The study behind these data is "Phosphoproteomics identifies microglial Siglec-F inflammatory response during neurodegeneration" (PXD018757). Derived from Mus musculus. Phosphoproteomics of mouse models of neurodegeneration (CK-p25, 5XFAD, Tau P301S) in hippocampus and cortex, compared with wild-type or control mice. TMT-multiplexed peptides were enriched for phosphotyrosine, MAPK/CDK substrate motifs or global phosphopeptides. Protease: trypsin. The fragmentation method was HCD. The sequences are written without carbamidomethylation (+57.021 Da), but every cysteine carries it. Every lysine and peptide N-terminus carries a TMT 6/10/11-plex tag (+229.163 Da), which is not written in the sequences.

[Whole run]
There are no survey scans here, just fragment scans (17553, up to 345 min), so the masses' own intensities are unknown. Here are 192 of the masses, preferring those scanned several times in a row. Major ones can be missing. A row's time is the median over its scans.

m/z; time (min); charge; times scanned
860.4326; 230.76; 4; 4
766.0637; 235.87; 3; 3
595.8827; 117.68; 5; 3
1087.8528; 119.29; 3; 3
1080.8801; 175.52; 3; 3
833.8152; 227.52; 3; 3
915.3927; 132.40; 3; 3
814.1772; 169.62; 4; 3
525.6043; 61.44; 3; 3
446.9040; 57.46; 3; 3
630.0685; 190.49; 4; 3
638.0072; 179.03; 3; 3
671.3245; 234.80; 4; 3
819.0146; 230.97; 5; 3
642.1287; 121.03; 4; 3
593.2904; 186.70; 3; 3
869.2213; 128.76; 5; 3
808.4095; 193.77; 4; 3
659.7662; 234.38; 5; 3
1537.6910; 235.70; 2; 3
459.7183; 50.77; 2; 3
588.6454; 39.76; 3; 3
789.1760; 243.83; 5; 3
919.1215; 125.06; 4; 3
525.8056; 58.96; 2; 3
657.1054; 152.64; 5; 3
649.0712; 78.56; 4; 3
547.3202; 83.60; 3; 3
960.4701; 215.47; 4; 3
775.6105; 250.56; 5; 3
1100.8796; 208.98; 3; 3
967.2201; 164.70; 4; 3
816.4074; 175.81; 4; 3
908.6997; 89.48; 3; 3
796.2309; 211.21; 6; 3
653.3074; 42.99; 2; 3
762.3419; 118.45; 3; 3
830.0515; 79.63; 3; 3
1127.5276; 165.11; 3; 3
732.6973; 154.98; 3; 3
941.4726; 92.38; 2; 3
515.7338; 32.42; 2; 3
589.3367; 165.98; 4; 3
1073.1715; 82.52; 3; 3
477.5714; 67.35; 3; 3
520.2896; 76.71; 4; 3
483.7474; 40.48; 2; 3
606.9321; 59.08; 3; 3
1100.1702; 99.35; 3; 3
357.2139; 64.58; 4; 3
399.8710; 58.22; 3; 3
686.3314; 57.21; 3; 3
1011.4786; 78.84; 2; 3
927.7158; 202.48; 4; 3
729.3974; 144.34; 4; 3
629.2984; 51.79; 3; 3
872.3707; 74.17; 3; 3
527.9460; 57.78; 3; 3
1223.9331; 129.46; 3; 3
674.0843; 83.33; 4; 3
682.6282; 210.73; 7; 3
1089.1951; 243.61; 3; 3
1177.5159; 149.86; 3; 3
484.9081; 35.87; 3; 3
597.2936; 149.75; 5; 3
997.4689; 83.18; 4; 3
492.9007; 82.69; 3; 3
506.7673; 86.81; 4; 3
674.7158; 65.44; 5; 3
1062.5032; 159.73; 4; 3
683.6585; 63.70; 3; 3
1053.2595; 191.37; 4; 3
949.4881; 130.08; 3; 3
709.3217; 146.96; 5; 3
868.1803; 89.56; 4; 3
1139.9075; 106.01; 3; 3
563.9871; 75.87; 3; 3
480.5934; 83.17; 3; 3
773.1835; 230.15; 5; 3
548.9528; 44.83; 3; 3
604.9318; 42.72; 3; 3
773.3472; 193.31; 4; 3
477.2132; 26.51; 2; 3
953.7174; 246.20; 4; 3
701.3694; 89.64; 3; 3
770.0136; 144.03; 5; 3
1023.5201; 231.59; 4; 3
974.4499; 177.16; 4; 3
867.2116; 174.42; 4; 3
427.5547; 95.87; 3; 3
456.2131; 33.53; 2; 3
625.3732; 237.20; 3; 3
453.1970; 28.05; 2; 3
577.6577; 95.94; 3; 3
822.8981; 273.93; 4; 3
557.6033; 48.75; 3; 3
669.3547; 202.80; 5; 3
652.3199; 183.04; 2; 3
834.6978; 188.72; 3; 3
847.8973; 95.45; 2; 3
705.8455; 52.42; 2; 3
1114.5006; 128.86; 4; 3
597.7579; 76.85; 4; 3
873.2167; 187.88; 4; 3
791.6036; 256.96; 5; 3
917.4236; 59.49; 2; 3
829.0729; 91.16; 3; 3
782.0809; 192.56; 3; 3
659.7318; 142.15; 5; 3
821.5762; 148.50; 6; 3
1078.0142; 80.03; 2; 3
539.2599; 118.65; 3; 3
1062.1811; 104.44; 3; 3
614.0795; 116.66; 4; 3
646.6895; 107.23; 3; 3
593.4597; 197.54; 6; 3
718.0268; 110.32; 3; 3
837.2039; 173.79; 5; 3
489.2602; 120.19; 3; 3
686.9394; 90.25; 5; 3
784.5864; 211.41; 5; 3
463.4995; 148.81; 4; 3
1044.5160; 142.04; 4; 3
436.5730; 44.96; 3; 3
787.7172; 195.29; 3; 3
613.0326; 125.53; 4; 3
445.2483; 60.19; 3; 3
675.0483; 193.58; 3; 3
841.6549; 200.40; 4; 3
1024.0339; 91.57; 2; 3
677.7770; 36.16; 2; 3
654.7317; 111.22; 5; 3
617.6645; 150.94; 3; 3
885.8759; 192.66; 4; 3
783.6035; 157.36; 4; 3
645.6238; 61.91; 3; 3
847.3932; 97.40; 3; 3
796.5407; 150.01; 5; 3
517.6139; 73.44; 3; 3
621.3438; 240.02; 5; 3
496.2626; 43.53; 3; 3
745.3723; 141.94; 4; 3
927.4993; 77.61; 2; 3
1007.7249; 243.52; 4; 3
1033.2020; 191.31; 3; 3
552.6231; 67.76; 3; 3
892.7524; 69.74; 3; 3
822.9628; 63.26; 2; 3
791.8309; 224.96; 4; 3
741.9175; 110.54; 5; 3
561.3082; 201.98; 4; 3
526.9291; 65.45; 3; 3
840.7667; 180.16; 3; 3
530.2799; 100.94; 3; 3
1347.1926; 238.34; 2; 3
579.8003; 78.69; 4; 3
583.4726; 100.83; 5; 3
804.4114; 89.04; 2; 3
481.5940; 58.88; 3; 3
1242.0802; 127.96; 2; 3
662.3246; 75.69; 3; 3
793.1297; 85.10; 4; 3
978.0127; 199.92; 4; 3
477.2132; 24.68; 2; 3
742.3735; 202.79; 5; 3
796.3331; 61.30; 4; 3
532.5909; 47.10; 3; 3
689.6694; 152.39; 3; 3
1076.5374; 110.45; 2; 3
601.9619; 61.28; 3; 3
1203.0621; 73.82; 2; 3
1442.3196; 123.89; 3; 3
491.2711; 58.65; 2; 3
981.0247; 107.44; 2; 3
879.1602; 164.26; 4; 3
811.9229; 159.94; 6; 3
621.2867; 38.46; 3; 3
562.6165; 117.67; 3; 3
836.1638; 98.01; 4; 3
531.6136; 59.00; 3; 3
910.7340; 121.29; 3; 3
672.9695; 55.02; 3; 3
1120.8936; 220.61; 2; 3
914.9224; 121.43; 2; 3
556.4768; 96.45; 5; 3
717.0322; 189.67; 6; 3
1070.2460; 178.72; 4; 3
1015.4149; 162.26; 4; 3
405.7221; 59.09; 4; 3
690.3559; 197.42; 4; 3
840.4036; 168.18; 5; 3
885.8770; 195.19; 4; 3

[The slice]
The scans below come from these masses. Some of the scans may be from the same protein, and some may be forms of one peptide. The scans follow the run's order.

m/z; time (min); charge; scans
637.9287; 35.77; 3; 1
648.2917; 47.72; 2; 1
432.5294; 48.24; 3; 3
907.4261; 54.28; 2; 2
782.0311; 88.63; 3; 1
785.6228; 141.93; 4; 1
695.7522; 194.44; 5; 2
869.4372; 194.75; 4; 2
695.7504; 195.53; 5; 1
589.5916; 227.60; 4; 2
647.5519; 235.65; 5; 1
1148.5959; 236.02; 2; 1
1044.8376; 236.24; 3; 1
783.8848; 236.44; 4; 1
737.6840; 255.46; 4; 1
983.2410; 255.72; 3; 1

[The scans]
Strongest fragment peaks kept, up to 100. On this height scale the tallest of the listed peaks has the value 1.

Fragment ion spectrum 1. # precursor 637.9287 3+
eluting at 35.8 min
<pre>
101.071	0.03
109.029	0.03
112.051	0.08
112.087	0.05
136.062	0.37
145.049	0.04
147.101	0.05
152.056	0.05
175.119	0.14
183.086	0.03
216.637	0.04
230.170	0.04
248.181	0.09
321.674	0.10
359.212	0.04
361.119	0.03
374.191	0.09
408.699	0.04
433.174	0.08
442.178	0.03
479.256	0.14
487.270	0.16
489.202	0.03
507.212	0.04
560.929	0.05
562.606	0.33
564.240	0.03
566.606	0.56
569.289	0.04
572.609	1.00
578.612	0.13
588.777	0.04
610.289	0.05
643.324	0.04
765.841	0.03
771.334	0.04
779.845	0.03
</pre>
Leading candidate: EQS[+79.9663]SQES[+79.9663]GEETRR
Reliability: 45%
Also possible: EQSS[+79.9663]QES[+79.9663]GEETRR (40%)
From: Secretogranin-1 (Chgb, P16014)
What each peak is (best match): 101.071 = imm. Q, 112.087 = imm. R-NH3, 175.119 = y1, 216.637 = y3++, 230.170 = whole tag, 359.212 = b1, 374.191 = y6++, 408.699 = y7-H3PO4++, 487.270 = b2, 643.324 = b4-H3PO4

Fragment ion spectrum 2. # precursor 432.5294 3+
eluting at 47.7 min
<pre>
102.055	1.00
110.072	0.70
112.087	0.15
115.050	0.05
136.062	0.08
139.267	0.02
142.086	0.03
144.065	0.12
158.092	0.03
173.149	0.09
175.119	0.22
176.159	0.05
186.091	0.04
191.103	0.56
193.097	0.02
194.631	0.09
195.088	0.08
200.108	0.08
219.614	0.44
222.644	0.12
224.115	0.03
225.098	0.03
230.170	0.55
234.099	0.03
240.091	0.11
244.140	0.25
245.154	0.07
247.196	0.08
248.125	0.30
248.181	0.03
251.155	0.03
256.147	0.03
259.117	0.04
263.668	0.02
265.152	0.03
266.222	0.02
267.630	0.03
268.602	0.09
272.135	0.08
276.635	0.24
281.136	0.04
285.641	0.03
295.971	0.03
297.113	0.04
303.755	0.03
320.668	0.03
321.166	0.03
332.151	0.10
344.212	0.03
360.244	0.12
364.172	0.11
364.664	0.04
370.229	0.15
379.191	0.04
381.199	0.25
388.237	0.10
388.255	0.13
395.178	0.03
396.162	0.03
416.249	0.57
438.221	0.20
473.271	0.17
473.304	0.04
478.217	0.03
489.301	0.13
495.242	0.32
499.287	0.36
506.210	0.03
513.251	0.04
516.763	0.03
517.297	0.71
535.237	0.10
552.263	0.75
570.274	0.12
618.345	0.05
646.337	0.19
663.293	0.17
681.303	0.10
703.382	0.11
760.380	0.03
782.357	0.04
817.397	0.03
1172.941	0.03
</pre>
Leading candidate: WTEGGGHS[+79.9663]R
Reliability: 99%
Also possible: n/a
From: Secretogranin-1 (Chgb, P16014)
What each peak is: 102.055 = imm. E, 110.072 = imm. H, 112.087 = imm. R-NH3, 115.050 = int GG, 158.092 = y1-NH3, 175.119 = y1, 191.103 = y3-H3PO4++, 195.088 = int GH, 219.614 = y4-H3PO4++, 230.170 = whole tag, 240.091 = y3++, 244.140 = y2-H3PO4, 248.125 = y5-H3PO4++, 268.602 = y4++, 276.635 = y6-H3PO4++, 297.113 = y5++, 381.199 = y3-H3PO4, 388.255 = a1, 416.249 = b1, 438.221 = y4-H3PO4, 489.301 = a2, 495.242 = y5-H3PO4, 499.287 = b2-H2O, 517.297 = b2, 552.263 = y6-H3PO4, 618.345 = a3, 646.337 = b3, 681.303 = y7-H3PO4, 760.380 = b5, 782.357 = y8-H3PO4, 817.397 = b6

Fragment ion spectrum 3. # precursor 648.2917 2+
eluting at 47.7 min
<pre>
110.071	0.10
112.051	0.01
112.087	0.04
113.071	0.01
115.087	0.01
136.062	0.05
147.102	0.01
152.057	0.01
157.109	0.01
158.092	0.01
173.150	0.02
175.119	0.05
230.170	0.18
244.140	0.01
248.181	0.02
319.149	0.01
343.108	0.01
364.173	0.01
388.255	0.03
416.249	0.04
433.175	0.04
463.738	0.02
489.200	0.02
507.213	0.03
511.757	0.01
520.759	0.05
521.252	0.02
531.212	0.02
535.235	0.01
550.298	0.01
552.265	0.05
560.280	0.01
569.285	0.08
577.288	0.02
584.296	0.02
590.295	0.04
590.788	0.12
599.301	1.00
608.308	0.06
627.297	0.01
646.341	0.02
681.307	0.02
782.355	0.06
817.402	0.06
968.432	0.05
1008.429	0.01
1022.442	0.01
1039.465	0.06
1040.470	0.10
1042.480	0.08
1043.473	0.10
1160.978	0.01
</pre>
The same neutral mass as scan 2, in a different charge state and at about the same time. Recurring here: scan 2's b1, b3, b6 and y1.
Leading candidate: WTEGGGHS[+79.9663]R
Reliability: 99%
Also possible: n/a
From: Secretogranin-1 (Chgb, P16014)
What each peak is: 110.071 = imm. H, 112.087 = imm. R-NH3, 157.109 = y1-H2O, 158.092 = y1-NH3, 175.119 = y1, 230.170 = whole tag, 244.140 = y2-H3PO4, 388.255 = a1, 416.249 = b1, 552.265 = y6-H3PO4, 599.301 = parent-H3PO4++, 646.341 = b3, 681.307 = y7-H3PO4, 782.355 = y8-H3PO4, 817.402 = b6

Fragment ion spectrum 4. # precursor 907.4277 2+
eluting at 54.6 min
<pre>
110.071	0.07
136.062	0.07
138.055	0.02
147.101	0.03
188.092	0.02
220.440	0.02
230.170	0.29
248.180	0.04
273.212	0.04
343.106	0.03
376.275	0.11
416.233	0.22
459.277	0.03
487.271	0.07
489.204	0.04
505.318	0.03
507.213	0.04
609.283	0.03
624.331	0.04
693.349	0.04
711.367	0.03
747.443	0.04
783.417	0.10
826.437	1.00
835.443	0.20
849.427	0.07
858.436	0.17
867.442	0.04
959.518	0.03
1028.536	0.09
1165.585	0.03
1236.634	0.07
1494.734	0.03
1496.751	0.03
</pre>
Leading candidate: ADAHS[+79.9663]M[+15.9949]ELEEK
Reliability: 99%
Also possible: n/a
From: Secretogranin-1 (Chgb, P16014)
What each peak is: 110.071 = imm. H, 230.170 = whole tag, 273.212 = a1, 376.275 = y1, 416.233 = b2, 459.277 = a3, 487.271 = b3, 505.318 = y2, 624.331 = b4, 693.349 = b5-H3PO4, 747.443 = y4, 858.436 = parent-H3PO4++, 959.518 = y6-CH4SO

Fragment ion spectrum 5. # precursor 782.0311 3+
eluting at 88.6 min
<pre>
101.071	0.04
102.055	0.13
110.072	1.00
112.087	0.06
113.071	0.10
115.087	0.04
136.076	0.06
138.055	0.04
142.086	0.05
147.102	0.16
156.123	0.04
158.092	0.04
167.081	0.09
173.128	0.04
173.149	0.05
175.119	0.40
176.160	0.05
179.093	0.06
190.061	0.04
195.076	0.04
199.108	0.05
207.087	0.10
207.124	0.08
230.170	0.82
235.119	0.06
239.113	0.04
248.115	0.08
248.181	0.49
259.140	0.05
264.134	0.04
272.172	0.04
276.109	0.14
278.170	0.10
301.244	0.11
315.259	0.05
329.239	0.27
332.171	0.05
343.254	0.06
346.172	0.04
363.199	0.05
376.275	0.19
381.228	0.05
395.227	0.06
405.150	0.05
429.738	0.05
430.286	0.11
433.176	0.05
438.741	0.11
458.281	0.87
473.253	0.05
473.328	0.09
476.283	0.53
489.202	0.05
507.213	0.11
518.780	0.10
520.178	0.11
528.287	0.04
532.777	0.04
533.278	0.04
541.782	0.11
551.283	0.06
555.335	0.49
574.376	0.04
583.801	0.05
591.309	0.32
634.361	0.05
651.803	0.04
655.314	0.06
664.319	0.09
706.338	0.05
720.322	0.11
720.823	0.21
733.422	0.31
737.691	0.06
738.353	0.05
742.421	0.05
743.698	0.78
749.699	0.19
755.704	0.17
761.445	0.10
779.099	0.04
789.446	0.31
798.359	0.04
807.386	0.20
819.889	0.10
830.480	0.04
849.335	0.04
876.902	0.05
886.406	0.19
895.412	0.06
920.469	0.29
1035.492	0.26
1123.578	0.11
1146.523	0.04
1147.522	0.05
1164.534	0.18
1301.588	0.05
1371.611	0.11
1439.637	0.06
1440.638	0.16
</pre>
Leading candidate: VEPPHS[+79.9663]SHEDLTDDLSTR
Reliability: 85%
Also possible: VEPPHSS[+79.9663]HEDLTDDLSTR (15%)
From: Transmembrane protein 94 (Tmem94, Q7TSH8)
What each peak is (best match): 102.055 = imm. E, 110.072 = imm. H, 112.087 = imm. R-NH3, 158.092 = y1-NH3, 175.119 = y1, 207.124 = int PH-CO, 230.170 = whole tag, 235.119 = int PH, 259.140 = y2-NH3, 301.244 = a1, 329.239 = b1, 332.171 = int PPH, 346.172 = y3-NH3, 363.199 = y3, 395.227 = b5++, 429.738 = b6-H3PO4++, 430.286 = a2, 458.281 = b2, 473.253 = b7-H3PO4++, 476.283 = y4, 541.782 = b8-H3PO4++, 555.335 = b3, 591.309 = y5, 706.338 = y6, 789.446 = b5, 807.386 = y7, 920.469 = y8, 1035.492 = y9, 1146.523 = y10-H2O, 1147.522 = y10-NH3, 1164.534 = y10, 1301.588 = y11, 1371.611 = y12-NH3

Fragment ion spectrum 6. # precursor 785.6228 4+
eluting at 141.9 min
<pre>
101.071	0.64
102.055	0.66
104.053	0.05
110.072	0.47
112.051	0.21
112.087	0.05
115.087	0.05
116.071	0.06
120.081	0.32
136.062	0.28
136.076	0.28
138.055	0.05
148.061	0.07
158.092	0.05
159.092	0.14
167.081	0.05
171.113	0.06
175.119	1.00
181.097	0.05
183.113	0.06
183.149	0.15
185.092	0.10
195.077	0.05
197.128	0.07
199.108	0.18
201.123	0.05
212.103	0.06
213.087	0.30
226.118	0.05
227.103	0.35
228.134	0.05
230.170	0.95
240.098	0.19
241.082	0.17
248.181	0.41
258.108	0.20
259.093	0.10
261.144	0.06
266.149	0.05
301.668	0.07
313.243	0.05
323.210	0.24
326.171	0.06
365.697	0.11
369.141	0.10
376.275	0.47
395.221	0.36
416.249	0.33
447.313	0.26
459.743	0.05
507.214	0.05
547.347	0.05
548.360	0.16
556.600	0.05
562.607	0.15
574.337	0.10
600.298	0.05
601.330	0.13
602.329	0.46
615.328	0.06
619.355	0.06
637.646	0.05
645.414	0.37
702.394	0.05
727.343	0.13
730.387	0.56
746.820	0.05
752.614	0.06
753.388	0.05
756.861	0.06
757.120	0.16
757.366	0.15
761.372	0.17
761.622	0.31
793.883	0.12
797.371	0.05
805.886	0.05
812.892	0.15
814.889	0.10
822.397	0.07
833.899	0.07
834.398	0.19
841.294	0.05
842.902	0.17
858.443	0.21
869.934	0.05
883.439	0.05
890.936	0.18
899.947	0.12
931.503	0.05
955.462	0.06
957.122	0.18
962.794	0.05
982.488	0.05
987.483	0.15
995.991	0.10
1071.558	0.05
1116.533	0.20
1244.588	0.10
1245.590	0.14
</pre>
Leading candidate: WWQQEEQLGPEES[+79.9663]REEVRFPDR
Reliability: 99%
Also possible: n/a
From: Secretogranin-1 (Chgb, P16014)
What each peak is: 101.071 = imm. Q, 102.055 = imm. E, 112.087 = imm. R-NH3, 120.081 = imm. F, 158.092 = y1-NH3, 159.092 = imm. W, 175.119 = y1, 230.170 = whole tag, 395.221 = y6++, 416.249 = b1, 459.743 = y7++, 574.337 = a2, 602.329 = b2, 702.394 = a3, 730.387 = b3, 842.902 = y14-H3PO4++, 858.443 = b4, 987.483 = b5, 1116.533 = b6, 1244.588 = b7, 1245.590 = b7 M+1

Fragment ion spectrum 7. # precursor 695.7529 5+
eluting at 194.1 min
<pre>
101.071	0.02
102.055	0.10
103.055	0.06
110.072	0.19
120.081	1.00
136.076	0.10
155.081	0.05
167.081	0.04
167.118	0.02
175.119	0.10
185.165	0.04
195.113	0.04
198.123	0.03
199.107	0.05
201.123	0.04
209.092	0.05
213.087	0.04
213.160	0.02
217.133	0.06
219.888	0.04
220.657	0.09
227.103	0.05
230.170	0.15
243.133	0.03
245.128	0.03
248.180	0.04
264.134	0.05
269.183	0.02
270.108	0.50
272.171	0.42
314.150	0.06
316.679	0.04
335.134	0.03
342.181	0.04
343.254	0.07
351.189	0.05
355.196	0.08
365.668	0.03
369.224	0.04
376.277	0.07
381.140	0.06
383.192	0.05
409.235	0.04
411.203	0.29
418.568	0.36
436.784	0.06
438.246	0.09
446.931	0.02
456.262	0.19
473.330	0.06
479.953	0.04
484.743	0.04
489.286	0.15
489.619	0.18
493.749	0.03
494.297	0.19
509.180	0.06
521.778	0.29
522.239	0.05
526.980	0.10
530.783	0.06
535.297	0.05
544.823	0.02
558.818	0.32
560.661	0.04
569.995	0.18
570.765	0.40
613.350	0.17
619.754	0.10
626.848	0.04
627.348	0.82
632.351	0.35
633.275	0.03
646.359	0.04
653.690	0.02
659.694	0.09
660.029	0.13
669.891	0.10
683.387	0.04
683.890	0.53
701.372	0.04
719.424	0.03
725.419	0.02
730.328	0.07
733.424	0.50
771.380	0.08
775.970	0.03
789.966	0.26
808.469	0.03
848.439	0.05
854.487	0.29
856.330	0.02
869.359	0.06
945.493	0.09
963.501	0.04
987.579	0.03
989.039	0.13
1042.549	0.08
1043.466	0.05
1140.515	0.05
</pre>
Leading candidate: GIKDDEHIVLEPGDLFPPFS[+79.9663]PPPS[+79.9663]PR
Reliability: 99%
Also possible: n/a
From: Transmembrane protein 94 (Tmem94, Q7TSH8)
What each peak is: 102.055 = imm. E, 110.072 = imm. H, 120.081 = imm. F, 155.081 = int PG, 167.118 = int PP-CO, 175.119 = y1, 185.165 = int IV-CO, 195.113 = int PP, 199.107 = int EP-CO, 209.092 = int EP-H2O, 213.160 = int IV, 217.133 = int FP-CO, 227.103 = int EP, 230.170 = whole tag, 243.133 = int LE, 245.128 = int FP, 270.108 = int PGD, 272.171 = y2, 316.679 = y6-H3PO4++, 342.181 = int FPP, 365.668 = y6++, 383.192 = int PGDL, 418.568 = b7+++, 436.784 = b4++, 438.246 = y4-H3PO4, 456.262 = b8+++, 489.286 = b9+++, 489.619 = b9+++ M+1, 494.297 = b5++, 509.180 = int PPFS[+79.9663], 522.239 = y9-H3PO4++, 526.980 = b10+++, 535.297 = y5-H3PO4, 558.818 = b6++, 569.995 = b11+++, 570.765 = y10-H3PO4++, 619.754 = y10++, 627.348 = b7++, 632.351 = y6-H3PO4, 633.275 = y5, 659.694 = b14+++, 660.029 = b14+++ M+1, 683.890 = b8++, 730.328 = y6, 733.424 = b9++, 789.966 = b10++, 854.487 = b11++, 987.579 = b5, 989.039 = b14++, 1043.466 = y9-H3PO4, 1140.515 = y10-H3PO4

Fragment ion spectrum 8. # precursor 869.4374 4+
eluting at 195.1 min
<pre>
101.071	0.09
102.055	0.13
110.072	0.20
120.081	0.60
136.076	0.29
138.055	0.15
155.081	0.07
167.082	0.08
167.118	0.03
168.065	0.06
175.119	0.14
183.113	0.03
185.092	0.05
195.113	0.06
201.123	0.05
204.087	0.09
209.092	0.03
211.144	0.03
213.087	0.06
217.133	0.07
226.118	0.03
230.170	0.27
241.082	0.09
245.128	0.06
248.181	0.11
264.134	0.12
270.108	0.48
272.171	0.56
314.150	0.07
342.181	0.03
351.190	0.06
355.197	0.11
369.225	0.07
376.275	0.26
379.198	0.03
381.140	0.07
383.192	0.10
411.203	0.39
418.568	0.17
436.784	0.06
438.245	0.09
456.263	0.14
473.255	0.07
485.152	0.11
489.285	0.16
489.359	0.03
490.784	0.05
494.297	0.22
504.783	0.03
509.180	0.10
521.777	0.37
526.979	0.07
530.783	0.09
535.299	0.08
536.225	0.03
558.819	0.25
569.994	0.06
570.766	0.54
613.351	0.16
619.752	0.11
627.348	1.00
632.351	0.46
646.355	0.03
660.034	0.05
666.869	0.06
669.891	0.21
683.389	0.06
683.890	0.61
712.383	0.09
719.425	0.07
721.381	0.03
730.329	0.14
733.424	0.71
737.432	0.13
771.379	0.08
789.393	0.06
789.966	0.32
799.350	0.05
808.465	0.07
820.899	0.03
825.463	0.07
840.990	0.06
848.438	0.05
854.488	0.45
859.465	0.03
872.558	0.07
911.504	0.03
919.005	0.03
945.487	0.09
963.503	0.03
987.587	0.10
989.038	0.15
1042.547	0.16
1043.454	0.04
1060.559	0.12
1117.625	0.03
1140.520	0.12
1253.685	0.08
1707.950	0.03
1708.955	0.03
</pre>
Same neutral mass as scan 7, in a different charge state. Shared peaks include that scan's b10+++, b11++, b11+++, b14++, y1, y2, y6 and y10++.
Leading candidate: GIKDDEHIVLEPGDLFPPFS[+79.9663]PPPS[+79.9663]PR
Reliability: 99%
Also possible: n/a
From: Transmembrane protein 94 (Tmem94, Q7TSH8)
What each peak is: 102.055 = imm. E, 110.072 = imm. H, 120.081 = imm. F, 155.081 = int PG, 167.118 = int PP-CO, 175.119 = y1, 195.113 = int PP, 217.133 = int FP-CO, 230.170 = whole tag, 245.128 = int FP, 270.108 = int PGD, 272.171 = y2, 342.181 = int FPP, 383.192 = int PGDL, 418.568 = b7+++, 436.784 = b4++, 438.245 = y4-H3PO4, 456.263 = b8+++, 489.285 = b9+++, 494.297 = b5++, 509.180 = int PPFS[+79.9663], 526.979 = b10+++, 535.299 = y5-H3PO4, 536.225 = y4, 558.819 = b6++, 569.994 = b11+++, 570.766 = y10-H3PO4++, 619.752 = y10++, 627.348 = b7++, 632.351 = y6-H3PO4, 683.890 = b8++, 730.329 = y6, 733.424 = b9++, 789.966 = b10++, 799.350 = y7-H3PO4, 854.488 = b11++, 872.558 = b4, 987.587 = b5, 989.038 = b14++, 1140.520 = y10-H3PO4, 1253.685 = b7

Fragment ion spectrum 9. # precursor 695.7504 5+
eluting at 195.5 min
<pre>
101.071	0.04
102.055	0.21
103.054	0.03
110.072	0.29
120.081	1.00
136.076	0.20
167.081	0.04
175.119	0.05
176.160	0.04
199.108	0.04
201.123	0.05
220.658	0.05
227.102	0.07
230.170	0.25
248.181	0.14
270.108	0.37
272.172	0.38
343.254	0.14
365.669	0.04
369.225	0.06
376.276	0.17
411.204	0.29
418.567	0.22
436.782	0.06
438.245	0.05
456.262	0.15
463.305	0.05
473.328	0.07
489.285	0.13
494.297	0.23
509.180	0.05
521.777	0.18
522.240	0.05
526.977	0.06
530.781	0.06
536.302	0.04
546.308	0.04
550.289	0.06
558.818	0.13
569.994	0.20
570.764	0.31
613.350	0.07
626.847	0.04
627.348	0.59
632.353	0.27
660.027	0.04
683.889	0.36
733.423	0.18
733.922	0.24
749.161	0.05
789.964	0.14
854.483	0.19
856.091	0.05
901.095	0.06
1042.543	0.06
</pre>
Same neutral mass as scan 8, at another charge and at about the same time. The peaks in common include that scan's b9++, b9+++, b10++, b10+++, b11++, b11+++, y1 and y2.
Leading candidate: GIKDDEHIVLEPGDLFPPFS[+79.9663]PPPS[+79.9663]PR
Reliability: 99%
Also possible: n/a
From: Transmembrane protein 94 (Tmem94, Q7TSH8)
What each peak is: 102.055 = imm. E, 110.072 = imm. H, 120.081 = imm. F, 175.119 = y1, 199.108 = int EP-CO, 227.102 = int EP, 230.170 = whole tag, 270.108 = int PGD, 272.172 = y2, 365.669 = y6++, 418.567 = b7+++, 436.782 = b4++, 438.245 = y4-H3PO4, 456.262 = b8+++, 463.305 = int HIVL, 489.285 = b9+++, 494.297 = b5++, 509.180 = int PPFS[+79.9663], 522.240 = y9-H3PO4++, 526.977 = b10+++, 558.818 = b6++, 569.994 = b11+++, 570.764 = y10-H3PO4++, 627.348 = b7++, 632.353 = y6-H3PO4, 683.889 = b8++, 733.423 = b9++, 733.922 = b9++ M+1, 789.964 = b10++, 854.483 = b11++

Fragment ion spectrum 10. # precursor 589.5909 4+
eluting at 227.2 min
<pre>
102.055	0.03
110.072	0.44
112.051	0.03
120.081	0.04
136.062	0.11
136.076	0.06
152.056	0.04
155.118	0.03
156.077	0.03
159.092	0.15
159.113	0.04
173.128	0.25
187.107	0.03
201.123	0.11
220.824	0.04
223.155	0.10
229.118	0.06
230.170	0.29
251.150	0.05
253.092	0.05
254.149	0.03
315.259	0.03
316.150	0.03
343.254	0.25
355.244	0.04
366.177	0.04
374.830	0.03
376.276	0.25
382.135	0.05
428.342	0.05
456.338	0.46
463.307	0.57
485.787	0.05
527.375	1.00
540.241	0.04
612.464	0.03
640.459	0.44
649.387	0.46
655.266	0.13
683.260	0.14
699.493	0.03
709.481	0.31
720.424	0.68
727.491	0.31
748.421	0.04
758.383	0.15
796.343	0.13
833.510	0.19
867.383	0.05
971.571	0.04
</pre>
Leading candidate: LIALSIDSVEDHLAWSK
Reliability: 99%
Also possible: n/a
From: Peroxiredoxin-6 (Prdx6, O08709)
What each peak is: 102.055 = imm. E, 110.072 = imm. H, 159.092 = imm. W, 159.113 = int SV-CO, 173.128 = int LS-CO, 187.107 = int SV, 201.123 = int LS, 223.155 = y2-H2O++, 229.118 = int ID, 230.170 = whole tag, 251.150 = int HL, 253.092 = int DH, 315.259 = a1, 316.150 = int SID, 343.254 = b1, 366.177 = int DHL, 376.276 = y1, 382.135 = int EDH, 428.342 = a2, 456.338 = b2, 463.307 = y2, 485.787 = y6++, 527.375 = b3, 612.464 = a4, 640.459 = b4, 649.387 = y3, 699.493 = a5, 709.481 = b5-H2O, 720.424 = y4, 727.491 = b5, 758.383 = y11++, 833.510 = y5

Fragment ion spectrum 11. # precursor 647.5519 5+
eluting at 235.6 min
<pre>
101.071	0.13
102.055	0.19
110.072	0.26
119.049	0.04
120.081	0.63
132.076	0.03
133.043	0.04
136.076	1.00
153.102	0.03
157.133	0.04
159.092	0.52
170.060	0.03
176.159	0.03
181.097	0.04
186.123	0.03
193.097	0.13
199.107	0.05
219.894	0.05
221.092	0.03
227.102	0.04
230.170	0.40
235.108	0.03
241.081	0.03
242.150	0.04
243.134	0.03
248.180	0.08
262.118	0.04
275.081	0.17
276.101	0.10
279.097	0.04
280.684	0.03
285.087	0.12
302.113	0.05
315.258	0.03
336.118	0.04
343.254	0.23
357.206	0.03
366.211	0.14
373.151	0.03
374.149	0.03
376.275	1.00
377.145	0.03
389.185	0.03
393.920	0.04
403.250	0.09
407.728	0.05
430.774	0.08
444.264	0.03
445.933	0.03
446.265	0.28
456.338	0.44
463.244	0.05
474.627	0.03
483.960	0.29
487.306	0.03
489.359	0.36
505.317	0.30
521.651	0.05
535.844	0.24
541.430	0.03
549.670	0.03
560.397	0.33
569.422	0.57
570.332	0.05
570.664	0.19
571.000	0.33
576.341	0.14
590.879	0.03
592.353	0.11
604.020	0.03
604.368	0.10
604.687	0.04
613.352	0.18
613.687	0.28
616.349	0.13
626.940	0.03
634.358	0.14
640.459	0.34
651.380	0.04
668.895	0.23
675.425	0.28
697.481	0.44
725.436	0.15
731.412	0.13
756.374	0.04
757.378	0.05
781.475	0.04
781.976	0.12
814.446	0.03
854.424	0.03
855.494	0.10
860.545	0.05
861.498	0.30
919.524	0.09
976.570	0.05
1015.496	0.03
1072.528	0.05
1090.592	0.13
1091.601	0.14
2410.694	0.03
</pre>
Leading candidate: ICKPLHELIM[+15.9949]QLLEET[+79.9663]PEEK
Reliability: 99%
Also possible: n/a
From: Platelet-activating factor acetylhydrolase IB subunit alpha2 (Pafah1b2, Q61206)
What each peak is: 101.071 = imm. Q, 102.055 = imm. E, 110.072 = imm. H, 133.043 = imm. C(cam), 230.170 = whole tag, 315.258 = a1, 343.254 = b1, 357.206 = y4-H2O++, 366.211 = y4++, 376.275 = y1, 389.185 = int IM[+15.9949]Q, 403.250 = b6+++, 407.728 = y5-H3PO4++, 430.774 = b3++, 446.265 = b7+++, 483.960 = b8+++, 487.306 = y2-H2O, 505.317 = y2, 521.651 = b9+++, 535.844 = b5++, 570.664 = b10+++, 571.000 = b10+++ M+1, 604.368 = b6++, 613.352 = b11+++, 613.687 = b11+++ M+1, 616.349 = y3-H2O, 634.358 = y3, 668.895 = b7++, 725.436 = b8++, 731.412 = y4, 781.976 = b9++, 814.446 = y5-H3PO4, 855.494 = b10++, 860.545 = b3, 919.524 = b11++, 1072.528 = y7-H3PO4
Apparently also in the isolation window: LLLAGYDDFNCNVWDALK (4+, m/z 647.09): 456.338 = b2, 489.359 = y2, 560.397 = y3, 569.422 = b3, 640.459 = b4, 675.425 = y4, 697.481 = b5, 861.498 = y5, 1090.592 = b8

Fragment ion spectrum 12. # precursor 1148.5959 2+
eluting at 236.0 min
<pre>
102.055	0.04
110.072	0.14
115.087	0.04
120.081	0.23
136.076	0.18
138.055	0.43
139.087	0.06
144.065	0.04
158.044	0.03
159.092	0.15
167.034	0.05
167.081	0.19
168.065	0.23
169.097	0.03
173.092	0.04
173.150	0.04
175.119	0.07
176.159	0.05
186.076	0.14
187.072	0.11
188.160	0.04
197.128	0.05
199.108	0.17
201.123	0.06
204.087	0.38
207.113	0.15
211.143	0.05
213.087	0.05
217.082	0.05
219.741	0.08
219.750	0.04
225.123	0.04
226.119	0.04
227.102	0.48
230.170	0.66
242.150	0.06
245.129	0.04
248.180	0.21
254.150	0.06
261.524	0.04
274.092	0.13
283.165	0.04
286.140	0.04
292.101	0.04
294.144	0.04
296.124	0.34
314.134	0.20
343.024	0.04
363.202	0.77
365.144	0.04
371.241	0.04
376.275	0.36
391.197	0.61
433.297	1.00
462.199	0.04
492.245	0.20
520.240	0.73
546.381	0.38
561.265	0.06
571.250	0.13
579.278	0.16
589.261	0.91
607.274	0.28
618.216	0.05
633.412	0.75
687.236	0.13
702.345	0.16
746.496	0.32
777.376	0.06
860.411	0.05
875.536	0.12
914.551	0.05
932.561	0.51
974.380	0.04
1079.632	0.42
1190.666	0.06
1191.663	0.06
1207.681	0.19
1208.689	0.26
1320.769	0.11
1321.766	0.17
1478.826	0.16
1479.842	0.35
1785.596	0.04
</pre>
Leading candidate: LREM[+15.9949]QS[+79.9663]FFGLEVTGK
Reliability: 70%
Also possible: n/a
From: Collagenase 3 (Mmp13, P33435), if the peptide is right
What each peak is: 102.055 = imm. E, 120.081 = imm. F, 230.170 = whole tag, 376.275 = y1, 433.297 = y2, 633.412 = y4, 875.536 = y6, 914.551 = y7-H2O, 932.561 = y7, 1079.632 = y8, 1208.689 = y9-H2O

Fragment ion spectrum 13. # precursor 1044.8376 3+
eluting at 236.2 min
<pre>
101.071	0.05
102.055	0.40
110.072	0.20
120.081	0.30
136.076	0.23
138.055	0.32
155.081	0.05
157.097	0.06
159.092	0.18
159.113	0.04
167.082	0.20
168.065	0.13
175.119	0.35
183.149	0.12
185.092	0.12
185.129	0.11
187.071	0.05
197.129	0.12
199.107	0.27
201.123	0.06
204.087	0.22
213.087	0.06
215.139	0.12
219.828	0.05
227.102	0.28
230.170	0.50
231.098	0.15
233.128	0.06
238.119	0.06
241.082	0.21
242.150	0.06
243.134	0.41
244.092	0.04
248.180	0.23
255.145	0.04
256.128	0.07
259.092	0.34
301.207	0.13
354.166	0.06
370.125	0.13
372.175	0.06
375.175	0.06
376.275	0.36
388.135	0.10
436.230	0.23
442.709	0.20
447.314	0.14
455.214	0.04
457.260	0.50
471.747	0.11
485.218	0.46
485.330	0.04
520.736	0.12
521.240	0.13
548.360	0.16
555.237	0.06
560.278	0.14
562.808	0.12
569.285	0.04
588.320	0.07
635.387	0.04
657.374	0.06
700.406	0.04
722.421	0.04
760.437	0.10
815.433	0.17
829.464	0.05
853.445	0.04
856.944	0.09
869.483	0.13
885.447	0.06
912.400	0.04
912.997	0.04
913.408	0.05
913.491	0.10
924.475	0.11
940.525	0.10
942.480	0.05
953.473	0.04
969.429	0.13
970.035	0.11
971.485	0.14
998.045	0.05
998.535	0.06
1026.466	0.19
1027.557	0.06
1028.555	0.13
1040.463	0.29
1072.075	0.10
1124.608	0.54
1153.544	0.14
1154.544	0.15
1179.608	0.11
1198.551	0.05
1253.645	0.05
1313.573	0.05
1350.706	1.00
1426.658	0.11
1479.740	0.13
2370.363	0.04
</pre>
Leading candidate: ASS[+79.9663]PPYGALEEELEPEPSAFSFLSLR
Reliability: 85%
Also possible: AS[+79.9663]SPPYGALEEELEPEPSAFSFLSLR (15%)
From: Spermatogenesis-associated protein 2-like protein (Spata2l, Q8BNN1)
What each peak is (best match): 102.055 = imm. E, 120.081 = imm. F, 136.076 = imm. Y, 175.119 = y1, 230.170 = whole tag, 238.119 = int PSA-H2O, 242.150 = int GAL, 256.128 = int PSA, 301.207 = b1, 354.166 = int LEE-H2O, 370.125 = int EEE-H2O, 372.175 = int LEE, 388.135 = int EEE, 457.260 = b3-H3PO4, 555.237 = b3, 562.808 = y10++, 635.387 = y5, 722.421 = y6, 869.483 = y7, 912.400 = b6, 913.408 = b6 M+1, 940.525 = y8, 942.480 = b8-H3PO4, 969.429 = b7, 1027.557 = y9, 1040.463 = b8, 1124.608 = y10, 1153.544 = b9, 1154.544 = b9 M+1, 1253.645 = y11, 1350.706 = y12, 1479.740 = y13

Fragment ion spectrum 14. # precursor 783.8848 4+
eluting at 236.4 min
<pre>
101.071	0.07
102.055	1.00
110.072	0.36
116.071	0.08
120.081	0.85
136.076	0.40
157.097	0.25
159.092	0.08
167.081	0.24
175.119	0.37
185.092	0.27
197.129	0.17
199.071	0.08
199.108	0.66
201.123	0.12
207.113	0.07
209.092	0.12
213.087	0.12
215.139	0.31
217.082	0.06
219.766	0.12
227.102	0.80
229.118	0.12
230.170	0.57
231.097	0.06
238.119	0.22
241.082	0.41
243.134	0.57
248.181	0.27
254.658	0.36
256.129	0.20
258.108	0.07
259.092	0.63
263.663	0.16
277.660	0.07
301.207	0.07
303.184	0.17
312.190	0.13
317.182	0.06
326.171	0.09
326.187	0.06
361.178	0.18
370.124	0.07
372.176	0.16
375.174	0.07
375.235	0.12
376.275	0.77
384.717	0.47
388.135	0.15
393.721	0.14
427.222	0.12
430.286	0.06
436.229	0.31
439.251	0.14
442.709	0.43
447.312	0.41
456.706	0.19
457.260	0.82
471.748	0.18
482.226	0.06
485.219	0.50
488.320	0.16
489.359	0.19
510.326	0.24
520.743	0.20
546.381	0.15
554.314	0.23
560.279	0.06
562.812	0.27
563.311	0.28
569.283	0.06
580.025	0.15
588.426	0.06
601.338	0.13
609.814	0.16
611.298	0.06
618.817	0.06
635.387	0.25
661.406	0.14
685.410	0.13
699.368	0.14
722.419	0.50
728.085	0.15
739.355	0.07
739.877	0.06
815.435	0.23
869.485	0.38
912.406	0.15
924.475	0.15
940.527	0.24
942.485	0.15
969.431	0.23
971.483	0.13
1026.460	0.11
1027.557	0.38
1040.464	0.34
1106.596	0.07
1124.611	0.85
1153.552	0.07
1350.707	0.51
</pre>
Same neutral mass as scan 13, in a different charge state and at about the same time. Recurring here: that scan's y5, y6, y7, y8, y9, y10, y10++ and y12.
Leading candidate: ASS[+79.9663]PPYGALEEELEPEPSAFSFLSLR
Reliability: 75%
Also possible: AS[+79.9663]SPPYGALEEELEPEPSAFSFLSLR (25%)
From: Spermatogenesis-associated protein 2-like protein (Spata2l, Q8BNN1)
What each peak is (best match): 102.055 = imm. E, 120.081 = imm. F, 136.076 = imm. Y, 175.119 = y1, 230.170 = whole tag, 238.119 = int PSA-H2O, 256.129 = int PSA, 301.207 = b1, 370.124 = int EEE-H2O, 372.176 = int LEE, 375.235 = y3, 388.135 = int EEE, 457.260 = b3-H3PO4, 482.226 = int PEPSA, 488.320 = y4, 554.314 = b4-H3PO4, 562.812 = y10++, 563.311 = y10++ M+1, 618.817 = y11-NH3++, 635.387 = y5, 722.419 = y6, 869.485 = y7, 912.406 = b6, 940.527 = y8, 942.485 = b8-H3PO4, 969.431 = b7, 1027.557 = y9, 1040.464 = b8, 1106.596 = y10-H2O, 1124.611 = y10, 1153.552 = b9, 1350.707 = y12

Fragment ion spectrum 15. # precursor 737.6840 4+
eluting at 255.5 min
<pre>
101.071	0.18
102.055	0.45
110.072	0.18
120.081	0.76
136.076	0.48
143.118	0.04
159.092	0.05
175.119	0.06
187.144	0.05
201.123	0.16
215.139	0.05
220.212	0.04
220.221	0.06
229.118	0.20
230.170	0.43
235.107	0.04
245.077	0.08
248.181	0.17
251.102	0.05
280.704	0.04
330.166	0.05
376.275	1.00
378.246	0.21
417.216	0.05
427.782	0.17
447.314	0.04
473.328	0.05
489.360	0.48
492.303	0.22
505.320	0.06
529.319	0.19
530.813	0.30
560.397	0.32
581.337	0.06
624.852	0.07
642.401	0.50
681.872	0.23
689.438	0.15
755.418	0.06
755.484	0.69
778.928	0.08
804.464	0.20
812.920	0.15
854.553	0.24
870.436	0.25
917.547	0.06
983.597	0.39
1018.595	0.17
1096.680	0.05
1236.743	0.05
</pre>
Leading candidate: AVELLVELASLQTSFVTLDEAIK
Reliability: 99%
Also possible: n/a
From: V-type proton ATPase subunit D (Atp6v1d, P57746)
What each peak is: 101.071 = imm. Q, 102.055 = imm. E, 120.081 = imm. F, 187.144 = int TL-CO, 201.123 = int SL, 215.139 = int TL, 229.118 = int VE, 230.170 = whole tag, 235.107 = int SF, 245.077 = int DE, 280.704 = y3++, 330.166 = int TLD, 376.275 = y1, 489.360 = y2, 529.319 = b3, 560.397 = y3, 642.401 = b4, 689.438 = y4, 755.484 = b5, 804.464 = y5, 854.553 = b6, 917.547 = y6, 983.597 = b7, 1018.595 = y7, 1096.680 = b8, 1236.743 = b10-H2O

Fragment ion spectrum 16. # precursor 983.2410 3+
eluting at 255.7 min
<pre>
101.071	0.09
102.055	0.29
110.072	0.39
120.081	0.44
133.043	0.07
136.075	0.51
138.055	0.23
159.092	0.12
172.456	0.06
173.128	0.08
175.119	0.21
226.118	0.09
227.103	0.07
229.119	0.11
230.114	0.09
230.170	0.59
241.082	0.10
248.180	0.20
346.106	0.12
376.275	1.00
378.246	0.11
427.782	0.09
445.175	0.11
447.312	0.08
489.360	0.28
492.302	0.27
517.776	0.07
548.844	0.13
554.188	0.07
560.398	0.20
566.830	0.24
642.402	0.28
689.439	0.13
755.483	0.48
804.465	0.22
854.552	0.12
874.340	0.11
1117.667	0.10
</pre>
The same neutral mass as scan 15, at another charge and at about the same time. Recurring here: scan 15's b4, b5, b6, y1, y2, y3, y4 and y5.
Leading candidate: AVELLVELASLQTSFVTLDEAIK
Reliability: 90%
Also possible: n/a
From: V-type proton ATPase subunit D (Atp6v1d, P57746)
What each peak is: 101.071 = imm. Q, 102.055 = imm. E, 120.081 = imm. F, 229.119 = int VE, 230.114 = int QT, 230.170 = whole tag, 376.275 = y1, 489.360 = y2, 560.398 = y3, 642.402 = b4, 689.439 = y4, 755.483 = b5, 804.465 = y5, 854.552 = b6, 1117.667 = y8

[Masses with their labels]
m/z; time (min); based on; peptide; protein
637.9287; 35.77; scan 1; EQS[+79.9663]SQES[+79.9663]GEETRR (site uncertain); Chgb
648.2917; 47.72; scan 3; WTEGGGHS[+79.9663]R; Chgb
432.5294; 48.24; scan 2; WTEGGGHS[+79.9663]R; Chgb
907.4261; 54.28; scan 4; ADAHS[+79.9663]M[+15.9949]ELEEK; Chgb
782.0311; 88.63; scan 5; VEPPHS[+79.9663]SHEDLTDDLSTR (site uncertain); Tmem94
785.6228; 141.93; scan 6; WWQQEEQLGPEES[+79.9663]REEVRFPDR; Chgb
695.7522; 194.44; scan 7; GIKDDEHIVLEPGDLFPPFS[+79.9663]PPPS[+79.9663]PR; Tmem94
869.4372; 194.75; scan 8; GIKDDEHIVLEPGDLFPPFS[+79.9663]PPPS[+79.9663]PR; Tmem94
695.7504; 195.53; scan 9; GIKDDEHIVLEPGDLFPPFS[+79.9663]PPPS[+79.9663]PR; Tmem94
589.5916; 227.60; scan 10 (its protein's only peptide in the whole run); LIALSIDSVEDHLAWSK; Prdx6 (rests on one peptide)
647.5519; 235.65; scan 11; ICKPLHELIM[+15.9949]QLLEET[+79.9663]PEEK; Pafah1b2
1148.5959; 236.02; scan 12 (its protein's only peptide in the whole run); LREM[+15.9949]QS[+79.9663]FFGLEVTGK (uncertain); Mmp13, if the peptide is right (rests on one peptide)
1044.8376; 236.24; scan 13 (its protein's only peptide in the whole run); ASS[+79.9663]PPYGALEEELEPEPSAFSFLSLR (site uncertain); Spata2l (rests on one peptide)
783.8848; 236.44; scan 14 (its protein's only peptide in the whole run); ASS[+79.9663]PPYGALEEELEPEPSAFSFLSLR (site uncertain); Spata2l (rests on one peptide)
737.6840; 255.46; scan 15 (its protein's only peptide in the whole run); AVELLVELASLQTSFVTLDEAIK; Atp6v1d (rests on one peptide)
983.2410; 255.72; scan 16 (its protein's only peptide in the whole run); AVELLVELASLQTSFVTLDEAIK; Atp6v1d (rests on one peptide)

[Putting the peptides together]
- Scans 1, 2, 3, 4 and 6: 4 peptides of Secretogranin-1 (Chgb, P16014). These scans cover residues 122-130, 216-226, 231-243 and 481-502 of its 677 residues.
- Scans 5, 7, 8 and 9: 2 peptides of Transmembrane protein 94 (Tmem94, Q7TSH8). These scans cover residues 202-227 and 439-456 of its 1360 residues.